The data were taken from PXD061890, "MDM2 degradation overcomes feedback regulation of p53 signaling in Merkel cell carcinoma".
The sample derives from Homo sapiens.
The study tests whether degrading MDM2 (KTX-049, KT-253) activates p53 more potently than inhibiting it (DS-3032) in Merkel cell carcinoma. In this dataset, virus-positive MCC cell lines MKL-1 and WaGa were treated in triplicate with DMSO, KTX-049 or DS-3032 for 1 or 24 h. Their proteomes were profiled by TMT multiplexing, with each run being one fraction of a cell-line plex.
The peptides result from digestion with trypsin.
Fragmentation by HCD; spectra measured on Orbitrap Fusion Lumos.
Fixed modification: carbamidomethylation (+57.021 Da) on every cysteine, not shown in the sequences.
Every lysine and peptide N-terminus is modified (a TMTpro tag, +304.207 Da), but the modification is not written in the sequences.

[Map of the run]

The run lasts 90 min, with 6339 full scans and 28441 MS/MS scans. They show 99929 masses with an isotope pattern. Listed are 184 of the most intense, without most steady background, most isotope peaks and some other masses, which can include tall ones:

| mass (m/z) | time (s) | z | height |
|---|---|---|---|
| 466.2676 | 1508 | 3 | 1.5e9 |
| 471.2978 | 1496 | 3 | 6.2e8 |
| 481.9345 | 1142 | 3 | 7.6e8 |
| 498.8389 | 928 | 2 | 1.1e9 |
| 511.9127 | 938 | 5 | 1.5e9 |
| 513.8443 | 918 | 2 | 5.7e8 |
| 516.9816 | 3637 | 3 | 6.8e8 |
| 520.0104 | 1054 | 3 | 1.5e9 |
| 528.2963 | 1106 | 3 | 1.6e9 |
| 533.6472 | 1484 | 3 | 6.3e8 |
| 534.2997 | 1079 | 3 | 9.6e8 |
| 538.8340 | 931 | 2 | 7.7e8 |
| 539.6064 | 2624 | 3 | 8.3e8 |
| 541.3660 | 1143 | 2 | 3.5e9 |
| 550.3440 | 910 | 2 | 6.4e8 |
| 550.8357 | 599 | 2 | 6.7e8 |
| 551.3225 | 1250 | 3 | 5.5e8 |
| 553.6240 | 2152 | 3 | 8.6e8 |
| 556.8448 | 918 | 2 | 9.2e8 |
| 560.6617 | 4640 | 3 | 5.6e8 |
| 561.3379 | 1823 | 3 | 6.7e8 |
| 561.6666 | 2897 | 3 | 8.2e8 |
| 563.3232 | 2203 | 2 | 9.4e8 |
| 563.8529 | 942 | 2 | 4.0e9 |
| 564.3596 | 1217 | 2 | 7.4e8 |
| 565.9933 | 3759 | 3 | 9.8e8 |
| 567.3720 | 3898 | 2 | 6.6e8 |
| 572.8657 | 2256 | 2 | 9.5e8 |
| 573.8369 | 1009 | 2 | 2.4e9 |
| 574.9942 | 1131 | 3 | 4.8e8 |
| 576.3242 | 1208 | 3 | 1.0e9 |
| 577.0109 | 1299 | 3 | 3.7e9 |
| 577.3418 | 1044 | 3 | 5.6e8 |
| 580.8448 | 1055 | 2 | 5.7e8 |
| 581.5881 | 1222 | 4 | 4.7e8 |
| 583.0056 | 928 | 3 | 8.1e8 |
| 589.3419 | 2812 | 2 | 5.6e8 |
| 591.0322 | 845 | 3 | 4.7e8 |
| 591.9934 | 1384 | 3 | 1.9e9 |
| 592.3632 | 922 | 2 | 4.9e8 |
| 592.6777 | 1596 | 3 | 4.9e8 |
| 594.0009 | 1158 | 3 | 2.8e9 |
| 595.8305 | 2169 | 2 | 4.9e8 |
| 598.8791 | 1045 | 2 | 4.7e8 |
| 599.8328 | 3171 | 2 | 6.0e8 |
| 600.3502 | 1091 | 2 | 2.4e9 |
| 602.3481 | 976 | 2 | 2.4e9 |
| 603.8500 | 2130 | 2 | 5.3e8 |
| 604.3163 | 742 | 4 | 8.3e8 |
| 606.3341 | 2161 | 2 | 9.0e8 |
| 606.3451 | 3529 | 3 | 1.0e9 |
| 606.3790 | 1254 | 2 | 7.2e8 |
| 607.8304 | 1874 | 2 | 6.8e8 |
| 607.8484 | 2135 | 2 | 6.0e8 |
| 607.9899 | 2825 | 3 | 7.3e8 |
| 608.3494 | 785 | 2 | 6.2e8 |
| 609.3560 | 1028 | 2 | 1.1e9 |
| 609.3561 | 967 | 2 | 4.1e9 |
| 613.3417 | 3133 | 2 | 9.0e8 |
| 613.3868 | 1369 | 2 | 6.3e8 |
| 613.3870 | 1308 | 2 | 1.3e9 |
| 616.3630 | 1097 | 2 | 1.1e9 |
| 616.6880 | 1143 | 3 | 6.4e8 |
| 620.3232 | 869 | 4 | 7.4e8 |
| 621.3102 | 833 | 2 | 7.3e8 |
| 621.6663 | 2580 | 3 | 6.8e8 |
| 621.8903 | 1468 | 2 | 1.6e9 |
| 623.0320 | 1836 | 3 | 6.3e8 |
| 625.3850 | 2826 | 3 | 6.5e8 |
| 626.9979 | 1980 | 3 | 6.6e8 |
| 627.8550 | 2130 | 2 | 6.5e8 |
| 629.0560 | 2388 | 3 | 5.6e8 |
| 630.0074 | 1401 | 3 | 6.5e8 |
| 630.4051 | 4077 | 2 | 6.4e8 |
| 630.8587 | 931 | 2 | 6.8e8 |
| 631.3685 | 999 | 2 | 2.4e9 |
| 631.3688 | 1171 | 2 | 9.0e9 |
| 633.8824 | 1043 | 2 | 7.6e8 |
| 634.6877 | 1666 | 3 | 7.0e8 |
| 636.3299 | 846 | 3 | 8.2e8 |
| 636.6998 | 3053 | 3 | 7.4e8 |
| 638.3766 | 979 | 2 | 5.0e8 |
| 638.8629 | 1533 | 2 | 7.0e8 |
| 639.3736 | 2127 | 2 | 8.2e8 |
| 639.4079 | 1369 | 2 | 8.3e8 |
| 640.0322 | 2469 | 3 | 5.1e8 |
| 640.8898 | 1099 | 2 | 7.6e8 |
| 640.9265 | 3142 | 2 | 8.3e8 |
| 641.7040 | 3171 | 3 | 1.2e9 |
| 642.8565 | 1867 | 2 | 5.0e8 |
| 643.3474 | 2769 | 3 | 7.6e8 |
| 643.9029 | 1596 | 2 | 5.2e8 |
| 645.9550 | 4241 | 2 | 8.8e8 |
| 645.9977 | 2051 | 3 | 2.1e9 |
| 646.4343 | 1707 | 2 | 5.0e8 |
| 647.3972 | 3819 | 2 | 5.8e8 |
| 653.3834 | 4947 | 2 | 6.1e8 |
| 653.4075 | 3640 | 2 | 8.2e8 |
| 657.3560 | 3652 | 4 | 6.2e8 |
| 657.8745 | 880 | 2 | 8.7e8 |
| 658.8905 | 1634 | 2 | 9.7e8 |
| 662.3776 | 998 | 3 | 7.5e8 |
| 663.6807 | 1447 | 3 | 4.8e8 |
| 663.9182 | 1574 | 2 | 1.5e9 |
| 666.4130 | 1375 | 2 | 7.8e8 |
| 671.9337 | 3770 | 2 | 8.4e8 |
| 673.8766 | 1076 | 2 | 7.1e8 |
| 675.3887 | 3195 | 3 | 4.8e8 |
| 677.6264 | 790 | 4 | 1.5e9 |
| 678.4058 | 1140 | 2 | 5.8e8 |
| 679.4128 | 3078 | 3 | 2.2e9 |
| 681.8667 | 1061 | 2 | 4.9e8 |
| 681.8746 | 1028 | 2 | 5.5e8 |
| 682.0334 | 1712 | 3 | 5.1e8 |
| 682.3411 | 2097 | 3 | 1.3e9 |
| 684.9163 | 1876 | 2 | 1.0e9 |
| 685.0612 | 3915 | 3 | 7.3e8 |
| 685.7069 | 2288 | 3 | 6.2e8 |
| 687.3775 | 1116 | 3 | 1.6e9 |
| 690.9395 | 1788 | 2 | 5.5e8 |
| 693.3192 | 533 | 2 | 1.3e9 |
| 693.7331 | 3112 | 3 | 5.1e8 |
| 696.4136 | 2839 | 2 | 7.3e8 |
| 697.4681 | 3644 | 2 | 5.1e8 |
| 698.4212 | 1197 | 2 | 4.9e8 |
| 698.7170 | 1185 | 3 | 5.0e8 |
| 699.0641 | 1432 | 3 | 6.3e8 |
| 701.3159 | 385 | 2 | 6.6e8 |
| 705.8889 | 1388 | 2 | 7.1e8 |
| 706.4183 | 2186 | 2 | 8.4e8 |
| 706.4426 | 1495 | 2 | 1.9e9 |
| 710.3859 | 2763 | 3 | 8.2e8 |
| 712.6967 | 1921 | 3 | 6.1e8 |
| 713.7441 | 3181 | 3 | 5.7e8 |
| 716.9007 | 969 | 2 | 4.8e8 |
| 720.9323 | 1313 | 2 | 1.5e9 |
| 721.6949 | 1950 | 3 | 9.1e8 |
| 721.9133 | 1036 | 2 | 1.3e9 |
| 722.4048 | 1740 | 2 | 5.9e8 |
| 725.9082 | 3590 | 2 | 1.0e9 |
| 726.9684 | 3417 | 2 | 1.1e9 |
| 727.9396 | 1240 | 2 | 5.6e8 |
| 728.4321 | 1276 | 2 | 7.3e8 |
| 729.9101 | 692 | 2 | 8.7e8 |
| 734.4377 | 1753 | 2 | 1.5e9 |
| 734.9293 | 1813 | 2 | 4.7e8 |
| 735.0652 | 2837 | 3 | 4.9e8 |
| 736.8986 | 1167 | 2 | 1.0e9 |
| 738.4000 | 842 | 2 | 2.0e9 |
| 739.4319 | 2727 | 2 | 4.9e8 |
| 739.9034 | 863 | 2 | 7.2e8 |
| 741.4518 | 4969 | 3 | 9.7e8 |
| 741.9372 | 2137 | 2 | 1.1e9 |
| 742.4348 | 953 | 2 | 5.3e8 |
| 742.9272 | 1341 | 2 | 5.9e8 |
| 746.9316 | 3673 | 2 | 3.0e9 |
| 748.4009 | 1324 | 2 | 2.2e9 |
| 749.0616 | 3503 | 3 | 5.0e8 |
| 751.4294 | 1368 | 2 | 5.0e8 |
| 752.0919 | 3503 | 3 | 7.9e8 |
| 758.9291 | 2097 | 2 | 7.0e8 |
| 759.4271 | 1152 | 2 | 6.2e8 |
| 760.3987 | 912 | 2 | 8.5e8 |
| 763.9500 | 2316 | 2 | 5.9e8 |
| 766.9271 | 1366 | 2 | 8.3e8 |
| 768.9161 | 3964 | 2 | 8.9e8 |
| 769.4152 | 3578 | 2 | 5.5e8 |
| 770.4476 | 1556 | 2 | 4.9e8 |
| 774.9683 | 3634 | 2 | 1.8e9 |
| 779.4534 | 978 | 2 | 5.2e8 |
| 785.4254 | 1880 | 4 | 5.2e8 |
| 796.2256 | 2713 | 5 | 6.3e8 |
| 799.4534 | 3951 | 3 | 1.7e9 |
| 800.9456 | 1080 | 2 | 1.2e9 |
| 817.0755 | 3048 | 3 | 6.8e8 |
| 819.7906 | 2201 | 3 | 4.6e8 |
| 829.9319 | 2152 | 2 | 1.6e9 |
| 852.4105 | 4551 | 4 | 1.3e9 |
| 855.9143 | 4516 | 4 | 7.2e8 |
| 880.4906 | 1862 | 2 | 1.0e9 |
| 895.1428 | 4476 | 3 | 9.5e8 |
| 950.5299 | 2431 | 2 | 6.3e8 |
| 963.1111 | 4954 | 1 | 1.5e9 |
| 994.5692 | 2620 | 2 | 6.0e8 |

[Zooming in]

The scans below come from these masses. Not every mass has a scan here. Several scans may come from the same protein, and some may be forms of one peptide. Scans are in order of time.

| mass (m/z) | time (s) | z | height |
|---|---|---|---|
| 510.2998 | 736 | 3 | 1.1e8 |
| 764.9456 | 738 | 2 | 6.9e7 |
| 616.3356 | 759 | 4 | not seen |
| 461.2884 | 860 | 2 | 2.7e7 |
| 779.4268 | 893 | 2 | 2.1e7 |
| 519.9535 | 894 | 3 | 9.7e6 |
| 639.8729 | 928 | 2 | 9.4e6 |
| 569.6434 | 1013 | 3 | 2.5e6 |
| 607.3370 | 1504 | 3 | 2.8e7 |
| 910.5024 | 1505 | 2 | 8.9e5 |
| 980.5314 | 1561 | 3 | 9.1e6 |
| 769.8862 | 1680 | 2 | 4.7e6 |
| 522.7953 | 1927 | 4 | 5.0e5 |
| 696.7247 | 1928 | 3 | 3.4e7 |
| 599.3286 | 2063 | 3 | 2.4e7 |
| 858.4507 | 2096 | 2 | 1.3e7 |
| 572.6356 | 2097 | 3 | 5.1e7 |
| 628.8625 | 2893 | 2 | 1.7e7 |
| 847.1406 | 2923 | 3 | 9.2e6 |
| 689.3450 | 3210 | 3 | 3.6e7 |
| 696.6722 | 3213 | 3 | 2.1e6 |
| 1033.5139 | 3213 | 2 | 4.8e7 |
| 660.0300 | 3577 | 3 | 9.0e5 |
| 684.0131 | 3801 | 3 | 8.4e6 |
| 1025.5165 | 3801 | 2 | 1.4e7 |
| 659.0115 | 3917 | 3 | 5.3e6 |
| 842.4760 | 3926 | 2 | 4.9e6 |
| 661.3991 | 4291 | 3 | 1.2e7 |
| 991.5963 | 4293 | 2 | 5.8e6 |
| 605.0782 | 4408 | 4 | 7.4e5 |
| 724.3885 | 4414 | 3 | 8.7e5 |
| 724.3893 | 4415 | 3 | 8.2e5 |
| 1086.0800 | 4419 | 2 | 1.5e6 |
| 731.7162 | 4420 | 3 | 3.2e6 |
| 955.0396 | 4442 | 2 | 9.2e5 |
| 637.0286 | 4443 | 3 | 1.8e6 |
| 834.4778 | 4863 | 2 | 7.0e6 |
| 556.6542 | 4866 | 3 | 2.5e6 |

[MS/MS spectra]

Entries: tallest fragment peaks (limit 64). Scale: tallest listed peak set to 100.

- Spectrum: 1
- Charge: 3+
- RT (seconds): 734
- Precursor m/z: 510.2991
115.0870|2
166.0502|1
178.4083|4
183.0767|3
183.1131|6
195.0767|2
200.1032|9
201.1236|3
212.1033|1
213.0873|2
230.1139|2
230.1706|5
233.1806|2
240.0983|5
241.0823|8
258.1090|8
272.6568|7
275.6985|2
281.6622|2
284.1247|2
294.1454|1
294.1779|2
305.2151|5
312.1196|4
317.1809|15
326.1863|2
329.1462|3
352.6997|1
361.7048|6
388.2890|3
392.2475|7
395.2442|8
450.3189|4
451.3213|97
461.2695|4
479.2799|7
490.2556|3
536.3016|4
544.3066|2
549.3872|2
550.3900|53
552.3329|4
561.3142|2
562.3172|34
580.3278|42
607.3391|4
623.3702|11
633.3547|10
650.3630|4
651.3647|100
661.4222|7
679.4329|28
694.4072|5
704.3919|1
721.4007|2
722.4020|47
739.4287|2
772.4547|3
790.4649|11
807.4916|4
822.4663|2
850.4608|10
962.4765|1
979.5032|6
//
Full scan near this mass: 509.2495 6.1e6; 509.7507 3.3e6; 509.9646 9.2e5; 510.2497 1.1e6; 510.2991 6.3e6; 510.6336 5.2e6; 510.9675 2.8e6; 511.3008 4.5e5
Best candidate: SSTAAQEVK (confident)
Protein: Protein RCC2 (RCC2, Q9P258)
Marked peaks: 451.3213 = y1, 550.3900 = y2, 275.6985 = y2++, 679.4329 = y3, 807.4916 = y4, 392.2475 = b1, 479.2799 = b2, 580.3278 = b3, 651.3647 = b4, 722.4020 = b5, 850.4608 = b6, 979.5032 = b7, 661.4222 = y3-H2O, 790.4649 = y4-NH3, 395.2442 = y4-H2O++, 461.2695 = b2-H2O, 562.3172 = b3-H2O, 633.3547 = b4-H2O, 704.3919 = b5-H2O, 962.4765 = b7-NH3, 552.3329 = a3, 623.3702 = a4, 694.4072 = a5, 822.4663 = a6, 200.1032 = int(AQ), 230.1139 = int(QE-CO), 240.0983 = int(QE-H2O), 258.1090 = int(QE), 329.1462 = int(AQE), 305.2151 = tag ion

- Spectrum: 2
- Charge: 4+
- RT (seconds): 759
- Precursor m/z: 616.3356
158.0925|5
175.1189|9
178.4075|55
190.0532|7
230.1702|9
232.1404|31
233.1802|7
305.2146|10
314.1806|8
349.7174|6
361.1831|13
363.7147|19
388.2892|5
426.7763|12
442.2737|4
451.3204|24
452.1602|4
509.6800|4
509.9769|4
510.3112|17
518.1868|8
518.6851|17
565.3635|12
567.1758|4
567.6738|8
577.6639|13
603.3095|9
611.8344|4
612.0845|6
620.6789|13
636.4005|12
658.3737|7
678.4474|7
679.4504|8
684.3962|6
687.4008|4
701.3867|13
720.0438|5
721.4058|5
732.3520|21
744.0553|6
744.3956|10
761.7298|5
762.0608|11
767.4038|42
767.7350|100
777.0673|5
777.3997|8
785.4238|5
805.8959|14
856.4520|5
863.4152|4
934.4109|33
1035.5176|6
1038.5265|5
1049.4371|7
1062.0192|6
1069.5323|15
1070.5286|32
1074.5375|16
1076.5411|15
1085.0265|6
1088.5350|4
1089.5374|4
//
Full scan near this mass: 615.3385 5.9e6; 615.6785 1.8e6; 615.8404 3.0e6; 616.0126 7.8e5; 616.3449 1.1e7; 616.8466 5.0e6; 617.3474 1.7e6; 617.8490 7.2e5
Best candidate: KDKEDSDELEEGR (confident)
Protein: REST corepressor 2 (RCOR2, Q8IZ40)
Marked peaks: 175.1189 = y1, 232.1404 = y2, 361.1831 = y3, 603.3095 = y5, 732.3520 = y6, 934.4109 = y8, 1049.4371 = y9, 805.8959 = y11++, 863.4152 = y12++, 426.7763 = b2++, 510.3112 = b5+++, 577.6639 = b7+++, 620.6789 = b8+++, 658.3737 = b9+++, 701.3867 = b10+++, 744.3956 = b11+++, 158.0925 = y1-NH3, 611.8344 = p-H2O++++, 612.0845 = p-NH3++++, 305.2146 = tag ion

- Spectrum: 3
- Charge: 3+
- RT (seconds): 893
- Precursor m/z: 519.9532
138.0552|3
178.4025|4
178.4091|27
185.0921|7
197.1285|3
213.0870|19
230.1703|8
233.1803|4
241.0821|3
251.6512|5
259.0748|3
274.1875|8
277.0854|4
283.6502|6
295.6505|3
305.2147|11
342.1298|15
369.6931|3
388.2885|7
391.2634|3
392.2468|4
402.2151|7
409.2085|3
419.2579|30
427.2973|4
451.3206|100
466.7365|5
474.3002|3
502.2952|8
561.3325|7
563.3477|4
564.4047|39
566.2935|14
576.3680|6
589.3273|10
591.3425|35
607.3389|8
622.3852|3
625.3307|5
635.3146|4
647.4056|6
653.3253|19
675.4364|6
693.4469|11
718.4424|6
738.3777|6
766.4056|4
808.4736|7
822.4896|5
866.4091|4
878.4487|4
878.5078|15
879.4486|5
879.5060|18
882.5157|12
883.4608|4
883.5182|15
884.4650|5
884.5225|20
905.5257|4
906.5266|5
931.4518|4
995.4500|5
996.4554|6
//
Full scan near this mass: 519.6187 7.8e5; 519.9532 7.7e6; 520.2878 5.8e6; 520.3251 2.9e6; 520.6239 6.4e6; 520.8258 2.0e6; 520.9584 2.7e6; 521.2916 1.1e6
Best candidate: NM[Oxidation]SPDEIK (confident)
Protein: SAP30-binding protein (SAP30BP, Q9UHR5)
Marked peaks: 451.3206 = y1, 564.4047 = y2, 693.4469 = y3, 808.4736 = y4, 905.5257 = y5, 419.2579 = b1, 566.2935 = b2, 653.3253 = b3, 675.4364 = y3-H2O, 502.2952 = b2-CH4SO, 589.3273 = b3-CH4SO, 635.3146 = b3-H2O, 391.2634 = a1, 625.3307 = a3, 342.1298 = int(PDE), 305.2147 = tag ion

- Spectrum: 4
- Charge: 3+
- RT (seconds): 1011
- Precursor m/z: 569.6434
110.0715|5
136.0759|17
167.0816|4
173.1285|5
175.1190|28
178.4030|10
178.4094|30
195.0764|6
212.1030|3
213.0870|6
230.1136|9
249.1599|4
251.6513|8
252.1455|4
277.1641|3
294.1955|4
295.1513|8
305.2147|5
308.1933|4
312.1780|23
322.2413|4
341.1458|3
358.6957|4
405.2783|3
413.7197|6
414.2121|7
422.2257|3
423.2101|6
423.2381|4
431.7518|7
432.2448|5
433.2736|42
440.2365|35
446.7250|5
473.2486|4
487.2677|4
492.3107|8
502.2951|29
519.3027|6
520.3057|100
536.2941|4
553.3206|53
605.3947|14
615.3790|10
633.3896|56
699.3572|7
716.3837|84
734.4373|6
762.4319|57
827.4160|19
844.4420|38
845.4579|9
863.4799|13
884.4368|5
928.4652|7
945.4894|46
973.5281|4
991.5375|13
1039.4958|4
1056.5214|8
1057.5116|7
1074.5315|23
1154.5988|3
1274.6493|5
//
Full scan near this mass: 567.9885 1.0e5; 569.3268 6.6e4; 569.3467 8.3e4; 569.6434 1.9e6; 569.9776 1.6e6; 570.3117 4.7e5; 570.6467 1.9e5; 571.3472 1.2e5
Best candidate: QSLETQYLQHR (confident)
Protein: Serine/threonine-protein kinase SIK2 (SIK2, Q9H0K1)
Marked peaks: 175.1190 = y1, 312.1780 = y2, 440.2365 = y3, 553.3206 = y4, 277.1641 = y4++, 716.3837 = y5, 358.6957 = y5++, 844.4420 = y6, 945.4894 = y7, 473.2486 = y7++, 1074.5315 = y8, 1274.6493 = y10, 433.2736 = b1, 520.3057 = b2, 633.3896 = b3, 762.4319 = b4, 863.4799 = b5, 991.5375 = b6, 1154.5988 = b7, 295.1513 = y2-NH3, 422.2257 = y3-H2O, 423.2101 = y3-NH3, 536.2941 = y4-NH3, 699.3572 = y5-NH3, 827.4160 = y6-NH3, 414.2121 = y6-NH3++, 928.4652 = y7-NH3, 1056.5214 = y8-H2O, 1057.5116 = y8-NH3, 502.2951 = b2-H2O, 615.3790 = b3-H2O, 973.5281 = b6-H2O, 405.2783 = a1, 492.3107 = a2, 605.3947 = a3, 734.4373 = a4, 212.1030 = int(TQ-H2O), 230.1136 = int(TQ), 110.0715 = Imm-H, 136.0759 = Imm-Y, 305.2147 = tag ion

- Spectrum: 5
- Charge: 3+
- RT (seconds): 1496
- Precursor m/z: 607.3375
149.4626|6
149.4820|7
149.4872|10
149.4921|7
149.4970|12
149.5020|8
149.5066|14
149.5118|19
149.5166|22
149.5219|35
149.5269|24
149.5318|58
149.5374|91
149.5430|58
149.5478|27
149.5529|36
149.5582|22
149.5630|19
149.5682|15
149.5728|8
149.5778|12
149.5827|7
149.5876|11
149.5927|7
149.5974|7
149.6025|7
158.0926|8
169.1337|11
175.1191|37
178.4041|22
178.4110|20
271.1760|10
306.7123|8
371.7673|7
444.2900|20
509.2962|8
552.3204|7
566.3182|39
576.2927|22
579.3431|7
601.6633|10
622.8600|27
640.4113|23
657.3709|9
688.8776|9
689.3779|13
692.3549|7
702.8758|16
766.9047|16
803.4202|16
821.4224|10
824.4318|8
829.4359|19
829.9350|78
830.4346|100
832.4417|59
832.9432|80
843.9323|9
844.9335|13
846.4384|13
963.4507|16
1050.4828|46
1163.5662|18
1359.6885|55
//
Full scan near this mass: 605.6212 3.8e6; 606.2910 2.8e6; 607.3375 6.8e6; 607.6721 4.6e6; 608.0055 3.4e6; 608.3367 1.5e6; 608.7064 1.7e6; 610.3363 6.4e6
Best candidate: RPVISCNICQIR (confident)
Protein: Zinc finger protein 385A (ZNF385A, Q96PM9)
Marked peaks: 175.1191 = y1, 576.2927 = y4, 689.3779 = y5, 803.4202 = y6, 963.4507 = y7, 1050.4828 = y8, 1163.5662 = y9, 1359.6885 = y11, 509.2962 = b6++, 566.3182 = b7++, 622.8600 = b8++, 702.8758 = b9++, 766.9047 = b10++, 158.0926 = y1-NH3, 271.1760 = y2-NH3, 640.4113 = b3-NH3, 601.6633 = p-NH3+++

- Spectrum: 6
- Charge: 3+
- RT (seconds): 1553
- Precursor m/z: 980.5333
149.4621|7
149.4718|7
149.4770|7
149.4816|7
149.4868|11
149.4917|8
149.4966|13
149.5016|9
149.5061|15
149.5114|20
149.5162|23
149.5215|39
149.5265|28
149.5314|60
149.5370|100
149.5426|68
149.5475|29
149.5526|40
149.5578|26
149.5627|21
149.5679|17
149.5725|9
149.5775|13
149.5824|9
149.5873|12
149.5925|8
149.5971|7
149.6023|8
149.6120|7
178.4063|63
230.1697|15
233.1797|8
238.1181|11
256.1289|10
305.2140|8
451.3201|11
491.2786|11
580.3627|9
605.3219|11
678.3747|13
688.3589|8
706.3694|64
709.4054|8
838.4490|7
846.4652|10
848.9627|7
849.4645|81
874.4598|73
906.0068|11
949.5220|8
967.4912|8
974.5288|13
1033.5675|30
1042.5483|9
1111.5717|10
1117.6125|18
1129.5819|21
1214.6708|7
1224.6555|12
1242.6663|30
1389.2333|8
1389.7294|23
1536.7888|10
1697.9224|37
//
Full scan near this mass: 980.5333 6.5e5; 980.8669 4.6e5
Best candidate: GEGGTPAPASLPGGSKEEEEK (confident)
Protein: Zinc finger protein 385A (ZNF385A, Q96PM9)
Marked peaks: 451.3201 = y1, 580.3627 = y2, 709.4054 = y3, 838.4490 = y4, 967.4912 = y5, 1697.9224 = y10, 849.4645 = y10++, 906.0068 = y11++, 949.5220 = y12++, 1033.5675 = y14++, 1117.6125 = y16++, 491.2786 = b2, 605.3219 = b4, 706.3694 = b5, 874.4598 = b7, 1042.5483 = b9, 1129.5819 = b10, 1242.6663 = b11, 688.3589 = b5-H2O, 1111.5717 = b10-H2O, 1224.6555 = b11-H2O, 678.3747 = a5, 846.4652 = a7, 1214.6708 = a11, 974.5288 = p-H2O+++, 238.1181 = int(GTP-H2O), 256.1289 = int(GTP), 305.2140 = tag ion

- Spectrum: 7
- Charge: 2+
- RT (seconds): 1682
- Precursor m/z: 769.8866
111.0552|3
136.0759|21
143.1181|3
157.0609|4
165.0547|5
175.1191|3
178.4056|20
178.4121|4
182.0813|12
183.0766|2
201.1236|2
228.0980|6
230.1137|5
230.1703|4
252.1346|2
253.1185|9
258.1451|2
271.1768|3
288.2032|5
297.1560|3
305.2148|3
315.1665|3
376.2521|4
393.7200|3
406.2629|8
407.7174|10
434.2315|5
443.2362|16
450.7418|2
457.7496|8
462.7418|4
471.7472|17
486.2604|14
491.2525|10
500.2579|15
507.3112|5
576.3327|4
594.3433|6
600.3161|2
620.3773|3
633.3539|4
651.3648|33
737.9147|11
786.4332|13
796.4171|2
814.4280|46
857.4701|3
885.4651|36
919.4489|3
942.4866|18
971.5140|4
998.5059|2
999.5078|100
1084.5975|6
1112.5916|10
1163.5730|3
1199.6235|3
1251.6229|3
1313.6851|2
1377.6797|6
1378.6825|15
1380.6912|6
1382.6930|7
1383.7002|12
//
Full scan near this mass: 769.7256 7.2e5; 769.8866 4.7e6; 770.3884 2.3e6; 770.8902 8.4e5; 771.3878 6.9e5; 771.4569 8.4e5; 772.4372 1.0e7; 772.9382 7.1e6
Best candidate: TTSGYAGGLSSAY (confident)
Protein: Keratin, type II cytoskeletal 8 (KRT8, P05787) (or a close relative)
Marked peaks: 182.0813 = y1, 253.1185 = y2, 406.2629 = b1, 507.3112 = b2, 594.3433 = b3, 651.3648 = b4, 814.4280 = b5, 885.4651 = b6, 942.4866 = b7, 999.5078 = b8, 1112.5916 = b9, 1199.6235 = b10, 576.3327 = b3-H2O, 633.3539 = b4-H2O, 796.4171 = b5-H2O, 786.4332 = a5, 857.4701 = a6, 971.5140 = a8, 1084.5975 = a9, 201.1236 = int(LS), 258.1451 = int(GLS), 315.1665 = int(GGLS), 136.0759 = Imm-Y, 305.2148 = tag ion

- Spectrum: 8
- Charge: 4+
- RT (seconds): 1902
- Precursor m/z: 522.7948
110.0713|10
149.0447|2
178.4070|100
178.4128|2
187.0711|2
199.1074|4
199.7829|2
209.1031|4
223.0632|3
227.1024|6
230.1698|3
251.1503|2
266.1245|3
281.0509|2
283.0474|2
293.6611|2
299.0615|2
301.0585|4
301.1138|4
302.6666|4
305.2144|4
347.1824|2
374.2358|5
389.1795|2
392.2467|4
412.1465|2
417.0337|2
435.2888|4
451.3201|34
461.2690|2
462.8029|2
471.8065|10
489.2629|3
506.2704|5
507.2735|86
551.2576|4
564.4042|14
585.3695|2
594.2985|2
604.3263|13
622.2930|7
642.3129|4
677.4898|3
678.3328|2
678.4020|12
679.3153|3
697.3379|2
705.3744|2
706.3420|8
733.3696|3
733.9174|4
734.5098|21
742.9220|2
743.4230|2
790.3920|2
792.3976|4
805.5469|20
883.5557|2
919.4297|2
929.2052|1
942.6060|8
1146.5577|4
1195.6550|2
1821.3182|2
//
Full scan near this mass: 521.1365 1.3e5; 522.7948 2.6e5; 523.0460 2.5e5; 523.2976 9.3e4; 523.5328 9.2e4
Best candidate: SDPEGENIHAGLLK (confident)
Protein: Pyridoxal-dependent decarboxylase domain-containing protein 1 (PDXDC1, Q6P996)
Marked peaks: 451.3201 = y1, 564.4042 = y2, 677.4898 = y3, 734.5098 = y4, 805.5469 = y5, 942.6060 = y6, 471.8065 = y6++, 585.3695 = y8++, 678.4020 = y10++, 742.9220 = y11++, 392.2467 = b1, 507.2735 = b2, 604.3263 = b3, 733.3696 = b4, 790.3920 = b5, 919.4297 = b6, 1146.5577 = b8, 642.3129 = b9++, 706.3420 = b11++, 733.9174 = y11-H2O++, 489.2629 = b2-H2O, 697.3379 = b11-H2O++, 705.3744 = a4, 187.0711 = int(EG), 199.1074 = int(PE-CO), 209.1031 = int(HA), 227.1024 = int(PE), 251.1503 = int(IH), 266.1245 = int(HAG), 301.1138 = int(GEN), 110.0713 = Imm-H, 305.2144 = tag ion, 743.4230 = y11++ isotope

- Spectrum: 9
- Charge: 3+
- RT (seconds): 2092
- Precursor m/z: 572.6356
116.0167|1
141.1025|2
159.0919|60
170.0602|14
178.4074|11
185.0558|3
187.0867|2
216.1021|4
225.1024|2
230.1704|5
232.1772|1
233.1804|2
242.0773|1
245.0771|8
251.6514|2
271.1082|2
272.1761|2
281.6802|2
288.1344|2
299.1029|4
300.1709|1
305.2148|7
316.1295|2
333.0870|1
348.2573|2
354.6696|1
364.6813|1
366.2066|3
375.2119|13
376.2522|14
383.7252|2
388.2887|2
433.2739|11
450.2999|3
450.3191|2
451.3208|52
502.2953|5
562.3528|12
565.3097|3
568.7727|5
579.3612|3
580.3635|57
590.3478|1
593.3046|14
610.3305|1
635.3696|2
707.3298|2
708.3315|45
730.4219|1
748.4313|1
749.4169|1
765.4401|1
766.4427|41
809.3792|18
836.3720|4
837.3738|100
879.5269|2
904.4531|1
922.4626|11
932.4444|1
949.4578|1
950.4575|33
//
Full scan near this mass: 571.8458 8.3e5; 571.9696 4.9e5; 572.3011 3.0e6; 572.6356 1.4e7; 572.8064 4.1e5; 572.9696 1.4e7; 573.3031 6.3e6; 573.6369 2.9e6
Best candidate: AGCDEIWEK (confident)
Protein: Serine/threonine-protein phosphatase 4 regulatory subunit 3A (PPP4R3A, Q6IN85) (or a close relative)
Marked peaks: 451.3208 = y1, 580.3635 = y2, 766.4427 = y3, 383.7252 = y3++, 879.5269 = y4, 376.2522 = b1, 433.2739 = b2, 593.3046 = b3, 708.3315 = b4, 837.3738 = b5, 950.4575 = b6, 562.3528 = y2-H2O, 281.6802 = y2-H2O++, 748.4313 = y3-H2O, 749.4169 = y3-NH3, 375.2119 = y3-NH3++, 932.4444 = b6-H2O, 348.2573 = a1, 565.3097 = a3, 809.3792 = a5, 922.4626 = a6, 245.0771 = int(DE), 272.1761 = int(IW-CO), 288.1344 = int(WE-CO), 300.1709 = int(IW), 316.1295 = int(WE), 333.0870 = int(GCD), 159.0919 = Imm-W, 305.2148 = tag ion

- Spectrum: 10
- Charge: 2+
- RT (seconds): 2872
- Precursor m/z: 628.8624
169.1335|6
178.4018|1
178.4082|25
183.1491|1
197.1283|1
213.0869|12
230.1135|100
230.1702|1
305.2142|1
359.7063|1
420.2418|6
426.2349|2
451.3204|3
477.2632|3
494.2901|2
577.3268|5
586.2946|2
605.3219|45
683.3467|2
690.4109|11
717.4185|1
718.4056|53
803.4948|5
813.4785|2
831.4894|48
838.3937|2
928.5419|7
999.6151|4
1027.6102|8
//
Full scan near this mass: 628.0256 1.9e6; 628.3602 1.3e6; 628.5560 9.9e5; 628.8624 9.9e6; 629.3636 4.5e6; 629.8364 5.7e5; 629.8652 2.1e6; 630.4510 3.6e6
Best candidate: DGQILPVPN (confident)
Protein: Protein RCC2 (RCC2, Q9P258)
Marked peaks: 230.1135 = y2, 426.2349 = y4, 420.2418 = b1, 477.2632 = b2, 605.3219 = b3, 718.4056 = b4, 831.4894 = b5, 928.5419 = b6, 1027.6102 = b7, 213.0869 = y2-NH3, 813.4785 = b5-H2O, 577.3268 = a3, 690.4109 = a4, 803.4948 = a5, 999.6151 = a7, 169.1335 = int(PV-CO), 197.1283 = int(PV), 305.2142 = tag ion

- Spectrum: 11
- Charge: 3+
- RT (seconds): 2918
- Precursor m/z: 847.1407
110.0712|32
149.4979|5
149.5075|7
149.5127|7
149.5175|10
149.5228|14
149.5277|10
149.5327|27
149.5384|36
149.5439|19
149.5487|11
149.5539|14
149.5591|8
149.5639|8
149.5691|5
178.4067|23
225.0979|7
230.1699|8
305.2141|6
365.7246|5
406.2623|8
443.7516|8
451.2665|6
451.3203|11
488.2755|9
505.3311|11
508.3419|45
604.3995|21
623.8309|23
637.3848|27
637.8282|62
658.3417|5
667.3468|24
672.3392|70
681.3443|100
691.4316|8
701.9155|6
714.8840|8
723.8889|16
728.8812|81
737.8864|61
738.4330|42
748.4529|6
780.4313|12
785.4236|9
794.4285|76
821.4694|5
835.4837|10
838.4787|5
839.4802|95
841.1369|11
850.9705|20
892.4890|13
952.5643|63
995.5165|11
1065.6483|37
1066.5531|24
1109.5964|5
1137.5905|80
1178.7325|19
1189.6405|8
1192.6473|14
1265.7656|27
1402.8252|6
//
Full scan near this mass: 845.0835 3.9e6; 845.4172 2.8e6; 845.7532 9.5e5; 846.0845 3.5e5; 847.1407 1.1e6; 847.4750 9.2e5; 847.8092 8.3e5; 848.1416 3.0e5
Best candidate: TVVSGSCAAHSLLITTEGK (confident)
Protein: Protein RCC2 (RCC2, Q9P258)
Marked peaks: 451.3203 = y1, 508.3419 = y2, 637.3848 = y3, 738.4330 = y4, 839.4802 = y5, 952.5643 = y6, 1065.6483 = y7, 1178.7325 = y8, 1265.7656 = y9, 1402.8252 = y10, 701.9155 = y10++, 406.2623 = b1, 505.3311 = b2, 604.3995 = b3, 691.4316 = b4, 748.4529 = b5, 835.4837 = b6, 995.5165 = b7, 1066.5531 = b8, 1137.5905 = b9, 637.8282 = b10++, 681.3443 = b11++, 737.8864 = b12++, 794.4285 = b13++, 850.9705 = b14++, 821.4694 = y5-H2O, 672.3392 = b11-H2O++, 728.8812 = b12-H2O++, 785.4236 = b13-H2O++, 892.4890 = b15-H2O++, 1109.5964 = a9, 841.1369 = p-H2O+++, 225.0979 = int(HS), 451.2665 = int(HSLL), 110.0712 = Imm-H, 305.2141 = tag ion

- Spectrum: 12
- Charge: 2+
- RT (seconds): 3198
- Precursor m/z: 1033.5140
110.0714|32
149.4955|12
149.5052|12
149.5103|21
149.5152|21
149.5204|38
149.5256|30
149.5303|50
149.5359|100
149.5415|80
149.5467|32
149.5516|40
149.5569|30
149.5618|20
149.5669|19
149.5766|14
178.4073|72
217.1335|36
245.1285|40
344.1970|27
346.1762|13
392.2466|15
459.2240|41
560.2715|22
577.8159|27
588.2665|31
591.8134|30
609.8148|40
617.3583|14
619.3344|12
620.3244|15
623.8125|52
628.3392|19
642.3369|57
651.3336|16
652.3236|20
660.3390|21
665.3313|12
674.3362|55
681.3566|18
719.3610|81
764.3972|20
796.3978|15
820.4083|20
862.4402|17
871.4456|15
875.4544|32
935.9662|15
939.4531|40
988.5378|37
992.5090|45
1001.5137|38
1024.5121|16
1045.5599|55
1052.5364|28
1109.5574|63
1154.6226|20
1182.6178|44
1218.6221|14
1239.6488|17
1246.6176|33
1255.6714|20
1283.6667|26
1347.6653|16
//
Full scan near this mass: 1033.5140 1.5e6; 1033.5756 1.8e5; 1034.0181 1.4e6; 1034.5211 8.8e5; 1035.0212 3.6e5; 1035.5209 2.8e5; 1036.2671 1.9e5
Best candidate: SM[Oxidation]AASGNLGHTPFVDEL (confident)
Protein: Cytochrome b-c1 complex subunit 2, mitochondrial (UQCRC2, P22695)
Marked peaks: 719.3610 = y6, 820.4083 = y7, 392.2466 = b1, 681.3566 = b4, 939.4531 = b7, 1052.5364 = b8, 1109.5574 = b9, 1246.6176 = b10, 623.8125 = b10++, 1347.6653 = b11, 674.3362 = b11++, 796.3978 = b13++, 617.3583 = b4-CH4SO, 875.4544 = b7-CH4SO, 988.5378 = b8-CH4SO, 1045.5599 = b9-CH4SO, 1182.6178 = b10-CH4SO, 1283.6667 = b11-CH4SO, 665.3313 = b11-H2O++, 1218.6221 = a10, 1001.5137 = p-CH4SO++, 1024.5121 = p-H2O++, 344.1970 = int(PFV), 346.1762 = int(TPF), 459.2240 = int(PFVD), 588.2665 = int(PFVDE), 110.0714 = Imm-H

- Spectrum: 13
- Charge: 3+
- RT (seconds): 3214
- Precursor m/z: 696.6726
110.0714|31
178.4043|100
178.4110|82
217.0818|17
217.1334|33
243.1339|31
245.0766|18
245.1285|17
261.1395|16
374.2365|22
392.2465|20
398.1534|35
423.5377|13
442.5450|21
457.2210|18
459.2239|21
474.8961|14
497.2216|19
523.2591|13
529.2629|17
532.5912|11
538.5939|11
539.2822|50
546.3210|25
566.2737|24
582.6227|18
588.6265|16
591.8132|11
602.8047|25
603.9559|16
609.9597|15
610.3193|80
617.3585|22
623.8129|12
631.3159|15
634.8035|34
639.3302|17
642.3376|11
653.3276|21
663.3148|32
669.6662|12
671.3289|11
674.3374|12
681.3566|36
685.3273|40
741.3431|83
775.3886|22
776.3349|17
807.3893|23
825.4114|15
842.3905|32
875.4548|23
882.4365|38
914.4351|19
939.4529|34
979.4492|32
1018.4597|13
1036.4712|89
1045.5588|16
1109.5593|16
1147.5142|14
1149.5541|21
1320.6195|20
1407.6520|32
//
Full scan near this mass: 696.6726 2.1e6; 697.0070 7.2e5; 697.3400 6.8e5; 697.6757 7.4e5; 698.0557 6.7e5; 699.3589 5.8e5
Against scan 12, this peptide measures about 21.98 Da heavier. Recurring here: that scan's b1, b4, b7, b9, b10++ and b11++. Shifted by that mass: scan 12's y6 to 741.3431, y7 to 842.3905.
Best candidate: SM[Oxidation]AASGNLGHTPFVDEL, carrying a sodium ion in place of a proton (+21.982 Da) at an undetermined site (probable)
Protein: Cytochrome b-c1 complex subunit 2, mitochondrial (UQCRC2, P22695)
Marked peaks: 398.1534 = y3, 497.2216 = y4, 741.3431 = y6, 842.3905 = y7, 979.4492 = y8, 1036.4712 = y9, 1149.5541 = y10, 1320.6195 = y12, 1407.6520 = y13, 392.2465 = b1, 539.2822 = b2, 610.3193 = b3, 681.3566 = b4, 825.4114 = b6, 939.4529 = b7, 1109.5593 = b9, 623.8129 = b10++, 674.3374 = b11++, 914.4351 = b15++, 243.1339 = y2-H2O, 1018.4597 = y9-H2O, 566.2737 = y10-H2O++, 546.3210 = b3-CH4SO, 617.3585 = b4-CH4SO, 875.4548 = b7-CH4SO, 1045.5588 = b9-CH4SO, 217.1334 = int(PF-CO), 245.1285 = int(PF), 110.0714 = Imm-H

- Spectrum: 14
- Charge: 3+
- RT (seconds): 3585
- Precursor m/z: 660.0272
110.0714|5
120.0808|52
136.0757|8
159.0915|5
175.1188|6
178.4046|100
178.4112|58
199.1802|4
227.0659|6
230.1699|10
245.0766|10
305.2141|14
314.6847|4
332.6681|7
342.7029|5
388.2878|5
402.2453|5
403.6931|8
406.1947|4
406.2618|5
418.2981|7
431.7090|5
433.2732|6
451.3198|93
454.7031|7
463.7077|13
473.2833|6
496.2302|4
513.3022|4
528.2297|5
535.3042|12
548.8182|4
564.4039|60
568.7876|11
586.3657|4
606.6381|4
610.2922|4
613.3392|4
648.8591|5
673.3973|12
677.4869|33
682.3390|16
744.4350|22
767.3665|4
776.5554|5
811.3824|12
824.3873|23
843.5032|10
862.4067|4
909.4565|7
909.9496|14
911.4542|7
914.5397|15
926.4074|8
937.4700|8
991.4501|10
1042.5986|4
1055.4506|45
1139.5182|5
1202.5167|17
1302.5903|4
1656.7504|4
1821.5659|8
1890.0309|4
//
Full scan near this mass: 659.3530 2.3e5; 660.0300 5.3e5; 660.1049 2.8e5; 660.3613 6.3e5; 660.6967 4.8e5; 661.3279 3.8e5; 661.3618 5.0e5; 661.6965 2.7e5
Best candidate: TEM[Oxidation]EN[Deamidated]EFVLIK (confident)
Protein: Keratin, type II cytoskeletal 8 (KRT8, P05787) (or a close relative)
Marked peaks: 451.3198 = y1, 564.4039 = y2, 677.4869 = y3, 776.5554 = y4, 406.2618 = b1, 535.3042 = b2, 682.3390 = b3, 811.3824 = b4, 926.4074 = b5, 1055.4506 = b6, 1202.5167 = b7, 862.4067 = b5-CH4SO, 991.4501 = b6-CH4SO, 227.0659 = int(EN[Deamidated]-H2O), 245.0766 = int(EN[Deamidated]), 120.0808 = Imm-F, 305.2141 = tag ion

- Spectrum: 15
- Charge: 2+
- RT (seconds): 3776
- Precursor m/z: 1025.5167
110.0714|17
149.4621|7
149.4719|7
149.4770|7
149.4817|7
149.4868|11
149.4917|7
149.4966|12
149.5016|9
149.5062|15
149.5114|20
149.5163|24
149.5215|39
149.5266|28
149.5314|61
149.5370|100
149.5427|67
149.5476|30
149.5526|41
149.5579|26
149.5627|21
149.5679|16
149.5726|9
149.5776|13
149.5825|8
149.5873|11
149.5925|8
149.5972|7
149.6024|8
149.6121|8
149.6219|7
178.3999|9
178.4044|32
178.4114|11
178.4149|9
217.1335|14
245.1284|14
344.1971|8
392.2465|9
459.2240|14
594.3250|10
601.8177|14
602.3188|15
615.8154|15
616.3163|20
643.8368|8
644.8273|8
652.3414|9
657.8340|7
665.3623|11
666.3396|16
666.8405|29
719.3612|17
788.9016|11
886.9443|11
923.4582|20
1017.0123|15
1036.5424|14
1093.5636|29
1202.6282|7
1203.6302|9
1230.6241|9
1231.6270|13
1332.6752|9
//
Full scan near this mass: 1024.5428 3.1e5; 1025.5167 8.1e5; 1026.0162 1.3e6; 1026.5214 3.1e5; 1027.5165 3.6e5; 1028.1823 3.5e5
Relative to scan 12, the neutral mass is about 15.99 Da lighter. The peaks in common include scan 12's b1 and y6. Shifted by that mass: scan 12's b4 to 665.3623, b7 to 923.4582, b8 to 1036.5424, b9 to 1093.5636, b10 to 1230.6241.
Best candidate: SMAASGNLGHTPFVDEL (confident)
Protein: Cytochrome b-c1 complex subunit 2, mitochondrial (UQCRC2, P22695)
Marked peaks: 719.3612 = y6, 392.2465 = b1, 594.3250 = b3, 665.3623 = b4, 923.4582 = b7, 1036.5424 = b8, 1093.5636 = b9, 1230.6241 = b10, 615.8154 = b10++, 666.3396 = b11++, 1202.6282 = a10, 1017.0123 = p-NH3++, 110.0714 = Imm-H, 616.3163 = b10++ isotope, 1203.6302 = a10 isotope, 1231.6270 = b10 isotope

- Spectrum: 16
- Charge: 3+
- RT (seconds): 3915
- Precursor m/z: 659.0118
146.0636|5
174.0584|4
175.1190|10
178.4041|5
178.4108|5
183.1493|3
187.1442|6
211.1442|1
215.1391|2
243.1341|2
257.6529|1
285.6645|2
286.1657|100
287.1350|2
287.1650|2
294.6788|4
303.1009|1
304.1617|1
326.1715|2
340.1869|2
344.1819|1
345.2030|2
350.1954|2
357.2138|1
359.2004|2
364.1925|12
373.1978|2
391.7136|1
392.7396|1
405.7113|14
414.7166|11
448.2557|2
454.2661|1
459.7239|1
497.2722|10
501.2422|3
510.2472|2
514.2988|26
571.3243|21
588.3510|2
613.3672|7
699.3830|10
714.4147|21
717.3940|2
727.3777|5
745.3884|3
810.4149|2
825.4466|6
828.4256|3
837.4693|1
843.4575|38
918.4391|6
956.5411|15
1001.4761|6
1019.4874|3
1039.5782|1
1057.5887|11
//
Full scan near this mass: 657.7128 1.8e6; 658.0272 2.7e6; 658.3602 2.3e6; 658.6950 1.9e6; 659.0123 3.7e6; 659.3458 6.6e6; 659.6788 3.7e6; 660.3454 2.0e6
Best candidate: no confident match

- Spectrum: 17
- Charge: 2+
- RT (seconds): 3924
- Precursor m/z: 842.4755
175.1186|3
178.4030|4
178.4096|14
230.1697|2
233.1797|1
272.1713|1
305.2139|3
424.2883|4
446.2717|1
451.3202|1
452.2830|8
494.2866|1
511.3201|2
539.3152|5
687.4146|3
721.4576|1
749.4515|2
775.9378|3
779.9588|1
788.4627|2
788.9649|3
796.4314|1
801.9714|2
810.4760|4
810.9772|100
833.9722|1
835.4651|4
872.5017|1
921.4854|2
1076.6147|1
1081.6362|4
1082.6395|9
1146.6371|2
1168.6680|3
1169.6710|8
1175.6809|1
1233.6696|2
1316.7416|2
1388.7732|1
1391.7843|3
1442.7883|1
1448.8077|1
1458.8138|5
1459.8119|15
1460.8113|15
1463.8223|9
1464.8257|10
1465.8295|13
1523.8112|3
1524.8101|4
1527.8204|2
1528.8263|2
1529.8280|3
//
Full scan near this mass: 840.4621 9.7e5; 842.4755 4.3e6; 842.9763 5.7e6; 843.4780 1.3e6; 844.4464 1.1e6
Best candidate: FSPLM[Oxidation]TAAVLGTR (probable)
Protein: Pyridoxal-dependent decarboxylase domain-containing protein 1 (PDXDC1, Q6P996)
Marked peaks: 175.1186 = y1, 446.2717 = y4, 687.4146 = y7, 788.4627 = y8, 452.2830 = b1, 539.3152 = b2, 749.4515 = b4, 1081.6362 = y11-CH4SO, 1168.6680 = y12-CH4SO, 424.2883 = a1, 511.3201 = a2, 721.4576 = a4, 810.4760 = p-CH4SO++, 305.2139 = tag ion

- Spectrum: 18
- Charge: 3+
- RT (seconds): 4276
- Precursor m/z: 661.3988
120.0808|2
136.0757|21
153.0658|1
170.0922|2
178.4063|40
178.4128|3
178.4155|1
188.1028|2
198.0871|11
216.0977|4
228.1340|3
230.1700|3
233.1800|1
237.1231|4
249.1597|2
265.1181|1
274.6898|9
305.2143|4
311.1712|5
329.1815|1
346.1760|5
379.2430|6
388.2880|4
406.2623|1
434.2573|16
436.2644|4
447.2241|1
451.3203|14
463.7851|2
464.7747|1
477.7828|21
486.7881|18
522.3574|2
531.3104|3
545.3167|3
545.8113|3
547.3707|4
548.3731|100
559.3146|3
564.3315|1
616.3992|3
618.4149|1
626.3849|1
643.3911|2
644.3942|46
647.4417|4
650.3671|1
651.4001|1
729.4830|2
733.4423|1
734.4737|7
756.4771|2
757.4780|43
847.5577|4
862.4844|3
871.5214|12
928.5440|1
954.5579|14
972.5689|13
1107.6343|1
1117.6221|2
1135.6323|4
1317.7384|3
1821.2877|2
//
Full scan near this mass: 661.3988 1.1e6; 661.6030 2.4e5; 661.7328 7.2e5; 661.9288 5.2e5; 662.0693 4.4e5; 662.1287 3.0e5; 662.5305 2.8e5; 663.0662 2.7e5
Best candidate: EPLINTYISVPK (confident)
Protein: Trafficking protein particle complex subunit 5 (TRAPPC5, Q8IUR0)
Marked peaks: 451.3203 = y1, 548.3731 = y2, 274.6898 = y2++, 647.4417 = y3, 734.4737 = y4, 847.5577 = y5, 434.2573 = b1, 531.3104 = b2, 644.3942 = b3, 757.4780 = b4, 871.5214 = b5, 972.5689 = b6, 1135.6323 = b7, 626.3849 = b3-H2O, 954.5579 = b6-H2O, 1117.6221 = b7-H2O, 1317.7384 = b9-H2O, 406.2623 = a1, 616.3992 = a3, 729.4830 = a4, 1107.6343 = a7, 188.1028 = int(NT-CO), 198.0871 = int(NT-H2O), 216.0977 = int(NT), 228.1340 = int(IN), 237.1231 = int(TY-CO), 265.1181 = int(TY), 311.1712 = int(INT-H2O), 329.1815 = int(INT), 136.0757 = Imm-Y, 305.2143 = tag ion
Another precursor seems to contribute: TLVDEVQELEAK, charge 3, m/z 661.38; its peaks: 522.3574 = y2, 618.4149 = b3, 651.4001 = y3, 733.4423 = b4, 862.4844 = b5

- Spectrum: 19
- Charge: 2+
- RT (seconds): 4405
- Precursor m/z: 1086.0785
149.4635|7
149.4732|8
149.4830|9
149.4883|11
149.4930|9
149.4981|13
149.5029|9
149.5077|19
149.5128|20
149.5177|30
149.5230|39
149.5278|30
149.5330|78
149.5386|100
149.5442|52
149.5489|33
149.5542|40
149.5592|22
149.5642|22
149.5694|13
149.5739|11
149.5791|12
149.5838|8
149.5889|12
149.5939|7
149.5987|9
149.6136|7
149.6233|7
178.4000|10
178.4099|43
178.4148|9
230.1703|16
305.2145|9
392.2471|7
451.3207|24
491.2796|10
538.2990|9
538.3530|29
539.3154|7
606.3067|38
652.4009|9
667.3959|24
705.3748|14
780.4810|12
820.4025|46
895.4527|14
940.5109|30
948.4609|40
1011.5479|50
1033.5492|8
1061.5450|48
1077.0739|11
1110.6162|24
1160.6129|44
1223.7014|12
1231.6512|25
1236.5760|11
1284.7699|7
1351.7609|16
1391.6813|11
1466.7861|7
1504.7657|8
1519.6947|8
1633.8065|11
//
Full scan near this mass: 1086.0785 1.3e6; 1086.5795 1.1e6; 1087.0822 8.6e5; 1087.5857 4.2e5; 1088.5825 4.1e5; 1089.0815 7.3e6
Best candidate: GEDVDQLVACIESK (confident)
Protein: Pyridoxal-dependent decarboxylase domain-containing protein 1 (PDXDC1, Q6P996)
Marked peaks: 451.3207 = y1, 538.3530 = y2, 667.3959 = y3, 780.4810 = y4, 940.5109 = y5, 1011.5479 = y6, 1110.6162 = y7, 1223.7014 = y8, 1351.7609 = y9, 1466.7861 = y10, 491.2796 = b2, 606.3067 = b3, 705.3748 = b4, 820.4025 = b5, 948.4609 = b6, 1061.5450 = b7, 1160.6129 = b8, 1231.6512 = b9, 1391.6813 = b10, 1504.7657 = b11, 1633.8065 = b12, 1033.5492 = a7, 1077.0739 = p-H2O++, 305.2145 = tag ion

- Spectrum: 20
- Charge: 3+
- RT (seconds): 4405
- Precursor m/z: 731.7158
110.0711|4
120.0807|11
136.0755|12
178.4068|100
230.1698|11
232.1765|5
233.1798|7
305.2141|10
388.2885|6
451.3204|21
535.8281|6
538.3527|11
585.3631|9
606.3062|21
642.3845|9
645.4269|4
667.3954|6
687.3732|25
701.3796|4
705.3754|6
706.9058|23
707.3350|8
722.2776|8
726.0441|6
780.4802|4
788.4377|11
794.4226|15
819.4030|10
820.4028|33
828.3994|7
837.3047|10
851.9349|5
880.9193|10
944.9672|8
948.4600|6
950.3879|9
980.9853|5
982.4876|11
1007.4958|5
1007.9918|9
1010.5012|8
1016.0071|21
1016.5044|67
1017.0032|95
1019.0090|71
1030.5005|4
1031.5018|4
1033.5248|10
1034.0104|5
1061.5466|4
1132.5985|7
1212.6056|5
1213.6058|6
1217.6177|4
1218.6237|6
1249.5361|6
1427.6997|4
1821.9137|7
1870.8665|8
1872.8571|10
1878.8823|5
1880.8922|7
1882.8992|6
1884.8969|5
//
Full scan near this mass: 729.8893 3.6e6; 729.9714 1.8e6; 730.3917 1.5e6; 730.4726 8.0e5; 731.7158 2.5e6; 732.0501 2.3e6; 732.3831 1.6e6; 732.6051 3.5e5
Best candidate: unassigned

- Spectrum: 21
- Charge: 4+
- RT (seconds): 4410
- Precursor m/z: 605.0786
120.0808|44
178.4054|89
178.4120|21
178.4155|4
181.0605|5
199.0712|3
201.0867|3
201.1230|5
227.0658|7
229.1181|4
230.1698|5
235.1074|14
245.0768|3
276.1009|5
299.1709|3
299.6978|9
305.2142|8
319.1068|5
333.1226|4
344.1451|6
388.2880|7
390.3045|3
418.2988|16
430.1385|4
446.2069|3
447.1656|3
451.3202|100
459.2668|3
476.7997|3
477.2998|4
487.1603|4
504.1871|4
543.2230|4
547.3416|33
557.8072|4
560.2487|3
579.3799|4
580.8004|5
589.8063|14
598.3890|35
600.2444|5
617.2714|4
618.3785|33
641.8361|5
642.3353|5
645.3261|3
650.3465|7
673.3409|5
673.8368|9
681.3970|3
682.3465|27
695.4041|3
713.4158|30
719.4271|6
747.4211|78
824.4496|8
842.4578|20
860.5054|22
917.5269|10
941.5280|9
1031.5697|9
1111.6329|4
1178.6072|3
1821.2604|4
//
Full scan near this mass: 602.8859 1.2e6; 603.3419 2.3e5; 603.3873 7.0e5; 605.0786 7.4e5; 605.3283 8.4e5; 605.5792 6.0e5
Best candidate: LEAELGNM[Oxidation]QGLVEDFK (confident)
Protein: Keratin, type II cytoskeletal 8 (KRT8, P05787) (or a close relative)
Marked peaks: 451.3202 = y1, 598.3890 = y2, 299.6978 = y2++, 713.4158 = y3, 842.4578 = y4, 941.5280 = y5, 1111.6329 = y7, 418.2988 = b1, 547.3416 = b2, 618.3785 = b3, 747.4211 = b4, 860.5054 = b5, 917.5269 = b6, 1031.5697 = b7, 1178.6072 = b8, 695.4041 = y3-H2O, 824.4496 = y4-H2O, 390.3045 = a1, 719.4271 = a4, 201.0867 = int(EA), 201.1230 = int(VE-CO), 227.0658 = int(ED-H2O), 229.1181 = int(VE), 245.0768 = int(ED), 276.1009 = int(M[Oxidation]Q), 299.1709 = int(QGL), 319.1068 = int(GNM[Oxidation]), 333.1226 = int(M[Oxidation]QG), 344.1451 = int(VED), 446.2069 = int(M[Oxidation]QGL), 447.1656 = int(GNM[Oxidation]Q), 120.0808 = Imm-F, 305.2142 = tag ion

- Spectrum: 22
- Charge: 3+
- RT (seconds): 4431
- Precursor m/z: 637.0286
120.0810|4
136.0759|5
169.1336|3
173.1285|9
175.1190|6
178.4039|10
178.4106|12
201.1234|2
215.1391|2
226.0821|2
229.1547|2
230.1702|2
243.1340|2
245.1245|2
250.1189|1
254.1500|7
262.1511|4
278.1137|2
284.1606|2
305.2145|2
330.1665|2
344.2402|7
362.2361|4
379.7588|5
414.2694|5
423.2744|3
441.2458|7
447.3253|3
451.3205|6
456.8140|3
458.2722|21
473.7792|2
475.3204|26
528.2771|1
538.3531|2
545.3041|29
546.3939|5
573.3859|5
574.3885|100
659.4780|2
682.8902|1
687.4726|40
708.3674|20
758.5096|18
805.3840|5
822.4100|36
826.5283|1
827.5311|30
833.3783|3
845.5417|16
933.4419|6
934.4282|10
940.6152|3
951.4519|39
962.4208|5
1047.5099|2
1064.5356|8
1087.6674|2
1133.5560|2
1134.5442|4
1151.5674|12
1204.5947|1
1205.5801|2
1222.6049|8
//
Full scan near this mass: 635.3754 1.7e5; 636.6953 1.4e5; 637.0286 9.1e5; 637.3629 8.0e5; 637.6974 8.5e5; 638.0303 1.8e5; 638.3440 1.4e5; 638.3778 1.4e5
Best candidate: GLVIASLENYSPVSR (confident)
Protein: Cytochrome b-c1 complex subunit 2, mitochondrial (UQCRC2, P22695)
Marked peaks: 175.1190 = y1, 262.1511 = y2, 458.2722 = y4, 545.3041 = y5, 708.3674 = y6, 822.4100 = y7, 951.4519 = y8, 1064.5356 = y9, 1151.5674 = y10, 1222.6049 = y11, 362.2361 = b1, 475.3204 = b2, 574.3885 = b3, 687.4726 = b4, 758.5096 = b5, 845.5417 = b6, 1087.6674 = b8, 245.1245 = y2-NH3, 441.2458 = y4-NH3, 528.2771 = y5-NH3, 805.3840 = y7-NH3, 933.4419 = y8-H2O, 934.4282 = y8-NH3, 1047.5099 = y9-NH3, 1133.5560 = y10-H2O, 1134.5442 = y10-NH3, 1204.5947 = y11-H2O, 1205.5801 = y11-NH3, 827.5311 = b6-H2O, 940.6152 = b7-H2O, 447.3253 = a2, 546.3939 = a3, 659.4780 = a4, 173.1285 = int(SL-CO), 201.1234 = int(SL), 215.1391 = int(LE-CO), 243.1340 = int(LE), 250.1189 = int(NY-CO), 278.1137 = int(NY), 284.1606 = int(SPV), 330.1665 = int(SLE), 136.0759 = Imm-Y, 305.2145 = tag ion

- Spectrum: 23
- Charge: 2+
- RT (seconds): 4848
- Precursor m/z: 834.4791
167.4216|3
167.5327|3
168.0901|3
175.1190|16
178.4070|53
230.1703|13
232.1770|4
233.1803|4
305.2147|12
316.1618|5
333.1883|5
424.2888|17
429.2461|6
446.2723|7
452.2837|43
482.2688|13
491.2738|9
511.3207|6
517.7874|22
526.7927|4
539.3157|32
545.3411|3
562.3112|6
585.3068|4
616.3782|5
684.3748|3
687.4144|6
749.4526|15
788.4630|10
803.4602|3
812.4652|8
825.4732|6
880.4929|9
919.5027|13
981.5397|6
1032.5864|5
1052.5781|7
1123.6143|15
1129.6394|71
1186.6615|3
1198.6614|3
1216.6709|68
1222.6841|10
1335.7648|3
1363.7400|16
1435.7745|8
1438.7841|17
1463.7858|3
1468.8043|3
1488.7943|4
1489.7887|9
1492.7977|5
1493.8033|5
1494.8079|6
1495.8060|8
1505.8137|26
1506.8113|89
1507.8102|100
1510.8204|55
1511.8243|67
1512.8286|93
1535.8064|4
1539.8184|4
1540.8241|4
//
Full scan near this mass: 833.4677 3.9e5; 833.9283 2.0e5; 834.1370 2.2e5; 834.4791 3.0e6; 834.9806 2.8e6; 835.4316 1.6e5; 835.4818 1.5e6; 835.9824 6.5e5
Against scan 17, the neutral mass is about 15.99 Da lighter. Shared peaks include that scan's b1, b2, b4, y1, y4, y7 and y8.
Best candidate: FSPLMTAAVLGTR (confident)
Protein: Pyridoxal-dependent decarboxylase domain-containing protein 1 (PDXDC1, Q6P996)
Marked peaks: 175.1190 = y1, 333.1883 = y3, 446.2723 = y4, 545.3411 = y5, 616.3782 = y6, 687.4144 = y7, 788.4630 = y8, 919.5027 = y9, 1032.5864 = y10, 1129.6394 = y11, 1216.6709 = y12, 452.2837 = b1, 539.3157 = b2, 749.4526 = b4, 880.4929 = b5, 981.5397 = b6, 1052.5781 = b7, 1123.6143 = b8, 1222.6841 = b9, 1335.7648 = b10, 316.1618 = y3-NH3, 429.2461 = y4-NH3, 1198.6614 = y12-H2O, 424.2888 = a1, 511.3207 = a2, 825.4732 = p-H2O++, 585.3068 = int(PLMTAA), 305.2147 = tag ion

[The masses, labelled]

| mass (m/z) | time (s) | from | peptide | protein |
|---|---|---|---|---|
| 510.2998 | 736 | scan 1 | SSTAAQEVK | RCC2 |
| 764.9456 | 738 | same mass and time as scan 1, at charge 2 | SSTAAQEVK | RCC2 |
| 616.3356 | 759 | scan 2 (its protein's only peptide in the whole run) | KDKEDSDELEEGR | RCOR2 (rests on one peptide) |
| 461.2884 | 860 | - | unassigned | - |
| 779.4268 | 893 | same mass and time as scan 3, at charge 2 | NM[Oxidation]SPDEIK | SAP30BP |
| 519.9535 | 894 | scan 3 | NM[Oxidation]SPDEIK | SAP30BP |
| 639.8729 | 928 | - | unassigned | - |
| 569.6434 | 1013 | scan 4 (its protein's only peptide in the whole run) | QSLETQYLQHR | SIK2 (rests on one peptide) |
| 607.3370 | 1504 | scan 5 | RPVISCNICQIR | ZNF385A |
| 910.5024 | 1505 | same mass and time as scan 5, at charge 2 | RPVISCNICQIR | ZNF385A |
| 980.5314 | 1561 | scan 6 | GEGGTPAPASLPGGSKEEEEK | ZNF385A |
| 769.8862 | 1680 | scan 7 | TTSGYAGGLSSAY | KRT8 (or a close relative) |
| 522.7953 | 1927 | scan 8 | SDPEGENIHAGLLK | PDXDC1 |
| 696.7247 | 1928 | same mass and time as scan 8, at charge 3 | SDPEGENIHAGLLK | PDXDC1 |
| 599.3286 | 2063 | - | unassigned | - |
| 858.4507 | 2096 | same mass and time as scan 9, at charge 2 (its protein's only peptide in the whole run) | AGCDEIWEK | PPP4R3A (or a close relative) (rests on one peptide) |
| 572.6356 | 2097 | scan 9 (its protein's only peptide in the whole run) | AGCDEIWEK | PPP4R3A (or a close relative) (rests on one peptide) |
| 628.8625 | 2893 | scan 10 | DGQILPVPN | RCC2 |
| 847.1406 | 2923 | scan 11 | TVVSGSCAAHSLLITTEGK | RCC2 |
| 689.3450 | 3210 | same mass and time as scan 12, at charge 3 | SM[Oxidation]AASGNLGHTPFVDEL | UQCRC2 |
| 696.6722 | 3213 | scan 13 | SM[Oxidation]AASGNLGHTPFVDEL, carrying a sodium ion in place of a proton (+21.982 Da) at an undetermined site | UQCRC2 |
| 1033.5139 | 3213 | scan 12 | SM[Oxidation]AASGNLGHTPFVDEL | UQCRC2 |
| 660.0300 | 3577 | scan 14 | TEM[Oxidation]EN[Deamidated]EFVLIK | KRT8 (or a close relative) |
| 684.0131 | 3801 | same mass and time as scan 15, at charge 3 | SMAASGNLGHTPFVDEL | UQCRC2 |
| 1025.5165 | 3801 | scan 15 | SMAASGNLGHTPFVDEL | UQCRC2 |
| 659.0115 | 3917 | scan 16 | unassigned | - |
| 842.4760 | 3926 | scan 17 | FSPLM[Oxidation]TAAVLGTR | PDXDC1 |
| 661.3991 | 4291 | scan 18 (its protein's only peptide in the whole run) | EPLINTYISVPK | TRAPPC5 (rests on one peptide) |
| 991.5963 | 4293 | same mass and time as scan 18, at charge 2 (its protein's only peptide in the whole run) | EPLINTYISVPK | TRAPPC5 (rests on one peptide) |
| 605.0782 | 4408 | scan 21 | LEAELGNM[Oxidation]QGLVEDFK | KRT8 (or a close relative) |
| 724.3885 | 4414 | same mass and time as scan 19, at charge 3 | GEDVDQLVACIESK | PDXDC1 |
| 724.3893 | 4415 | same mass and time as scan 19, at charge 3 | GEDVDQLVACIESK | PDXDC1 |
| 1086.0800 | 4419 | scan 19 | GEDVDQLVACIESK | PDXDC1 |
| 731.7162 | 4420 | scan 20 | unassigned | - |
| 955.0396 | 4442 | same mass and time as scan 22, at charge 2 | GLVIASLENYSPVSR | UQCRC2 |
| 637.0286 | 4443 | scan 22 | GLVIASLENYSPVSR | UQCRC2 |
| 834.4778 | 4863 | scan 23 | FSPLMTAAVLGTR | PDXDC1 |
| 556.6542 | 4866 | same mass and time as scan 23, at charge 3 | FSPLMTAAVLGTR | PDXDC1 |

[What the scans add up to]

- Scans 1, 10 and 11: 3 peptides of Protein RCC2 (RCC2, Q9P258). These scans cover residues 152-170, 321-329 and 471-479 of its 522 residues.
- Scans 5 and 6: 2 peptides of Zinc finger protein 385A (ZNF385A, Q96PM9). These scans cover residues 71-82 and 176-196 of its 386 residues.
- Scans 7, 14 and 21: 3 peptides of Keratin, type II cytoskeletal 8 (KRT8, P05787). These scans cover residues 161-176, 187-197 and 415-427 of its 483 residues.
- Scans 8, 17, 19 and 23: 3 peptides of Pyridoxal-dependent decarboxylase domain-containing protein 1 (PDXDC1, Q6P996). These scans cover residues 459-485 and 537-550 of its 788 residues.
- Scans 12, 13, 15 and 22: 2 peptides of Cytochrome b-c1 complex subunit 2, mitochondrial (UQCRC2, P22695). These scans cover residues 46-60 and 437-453 of its 453 residues.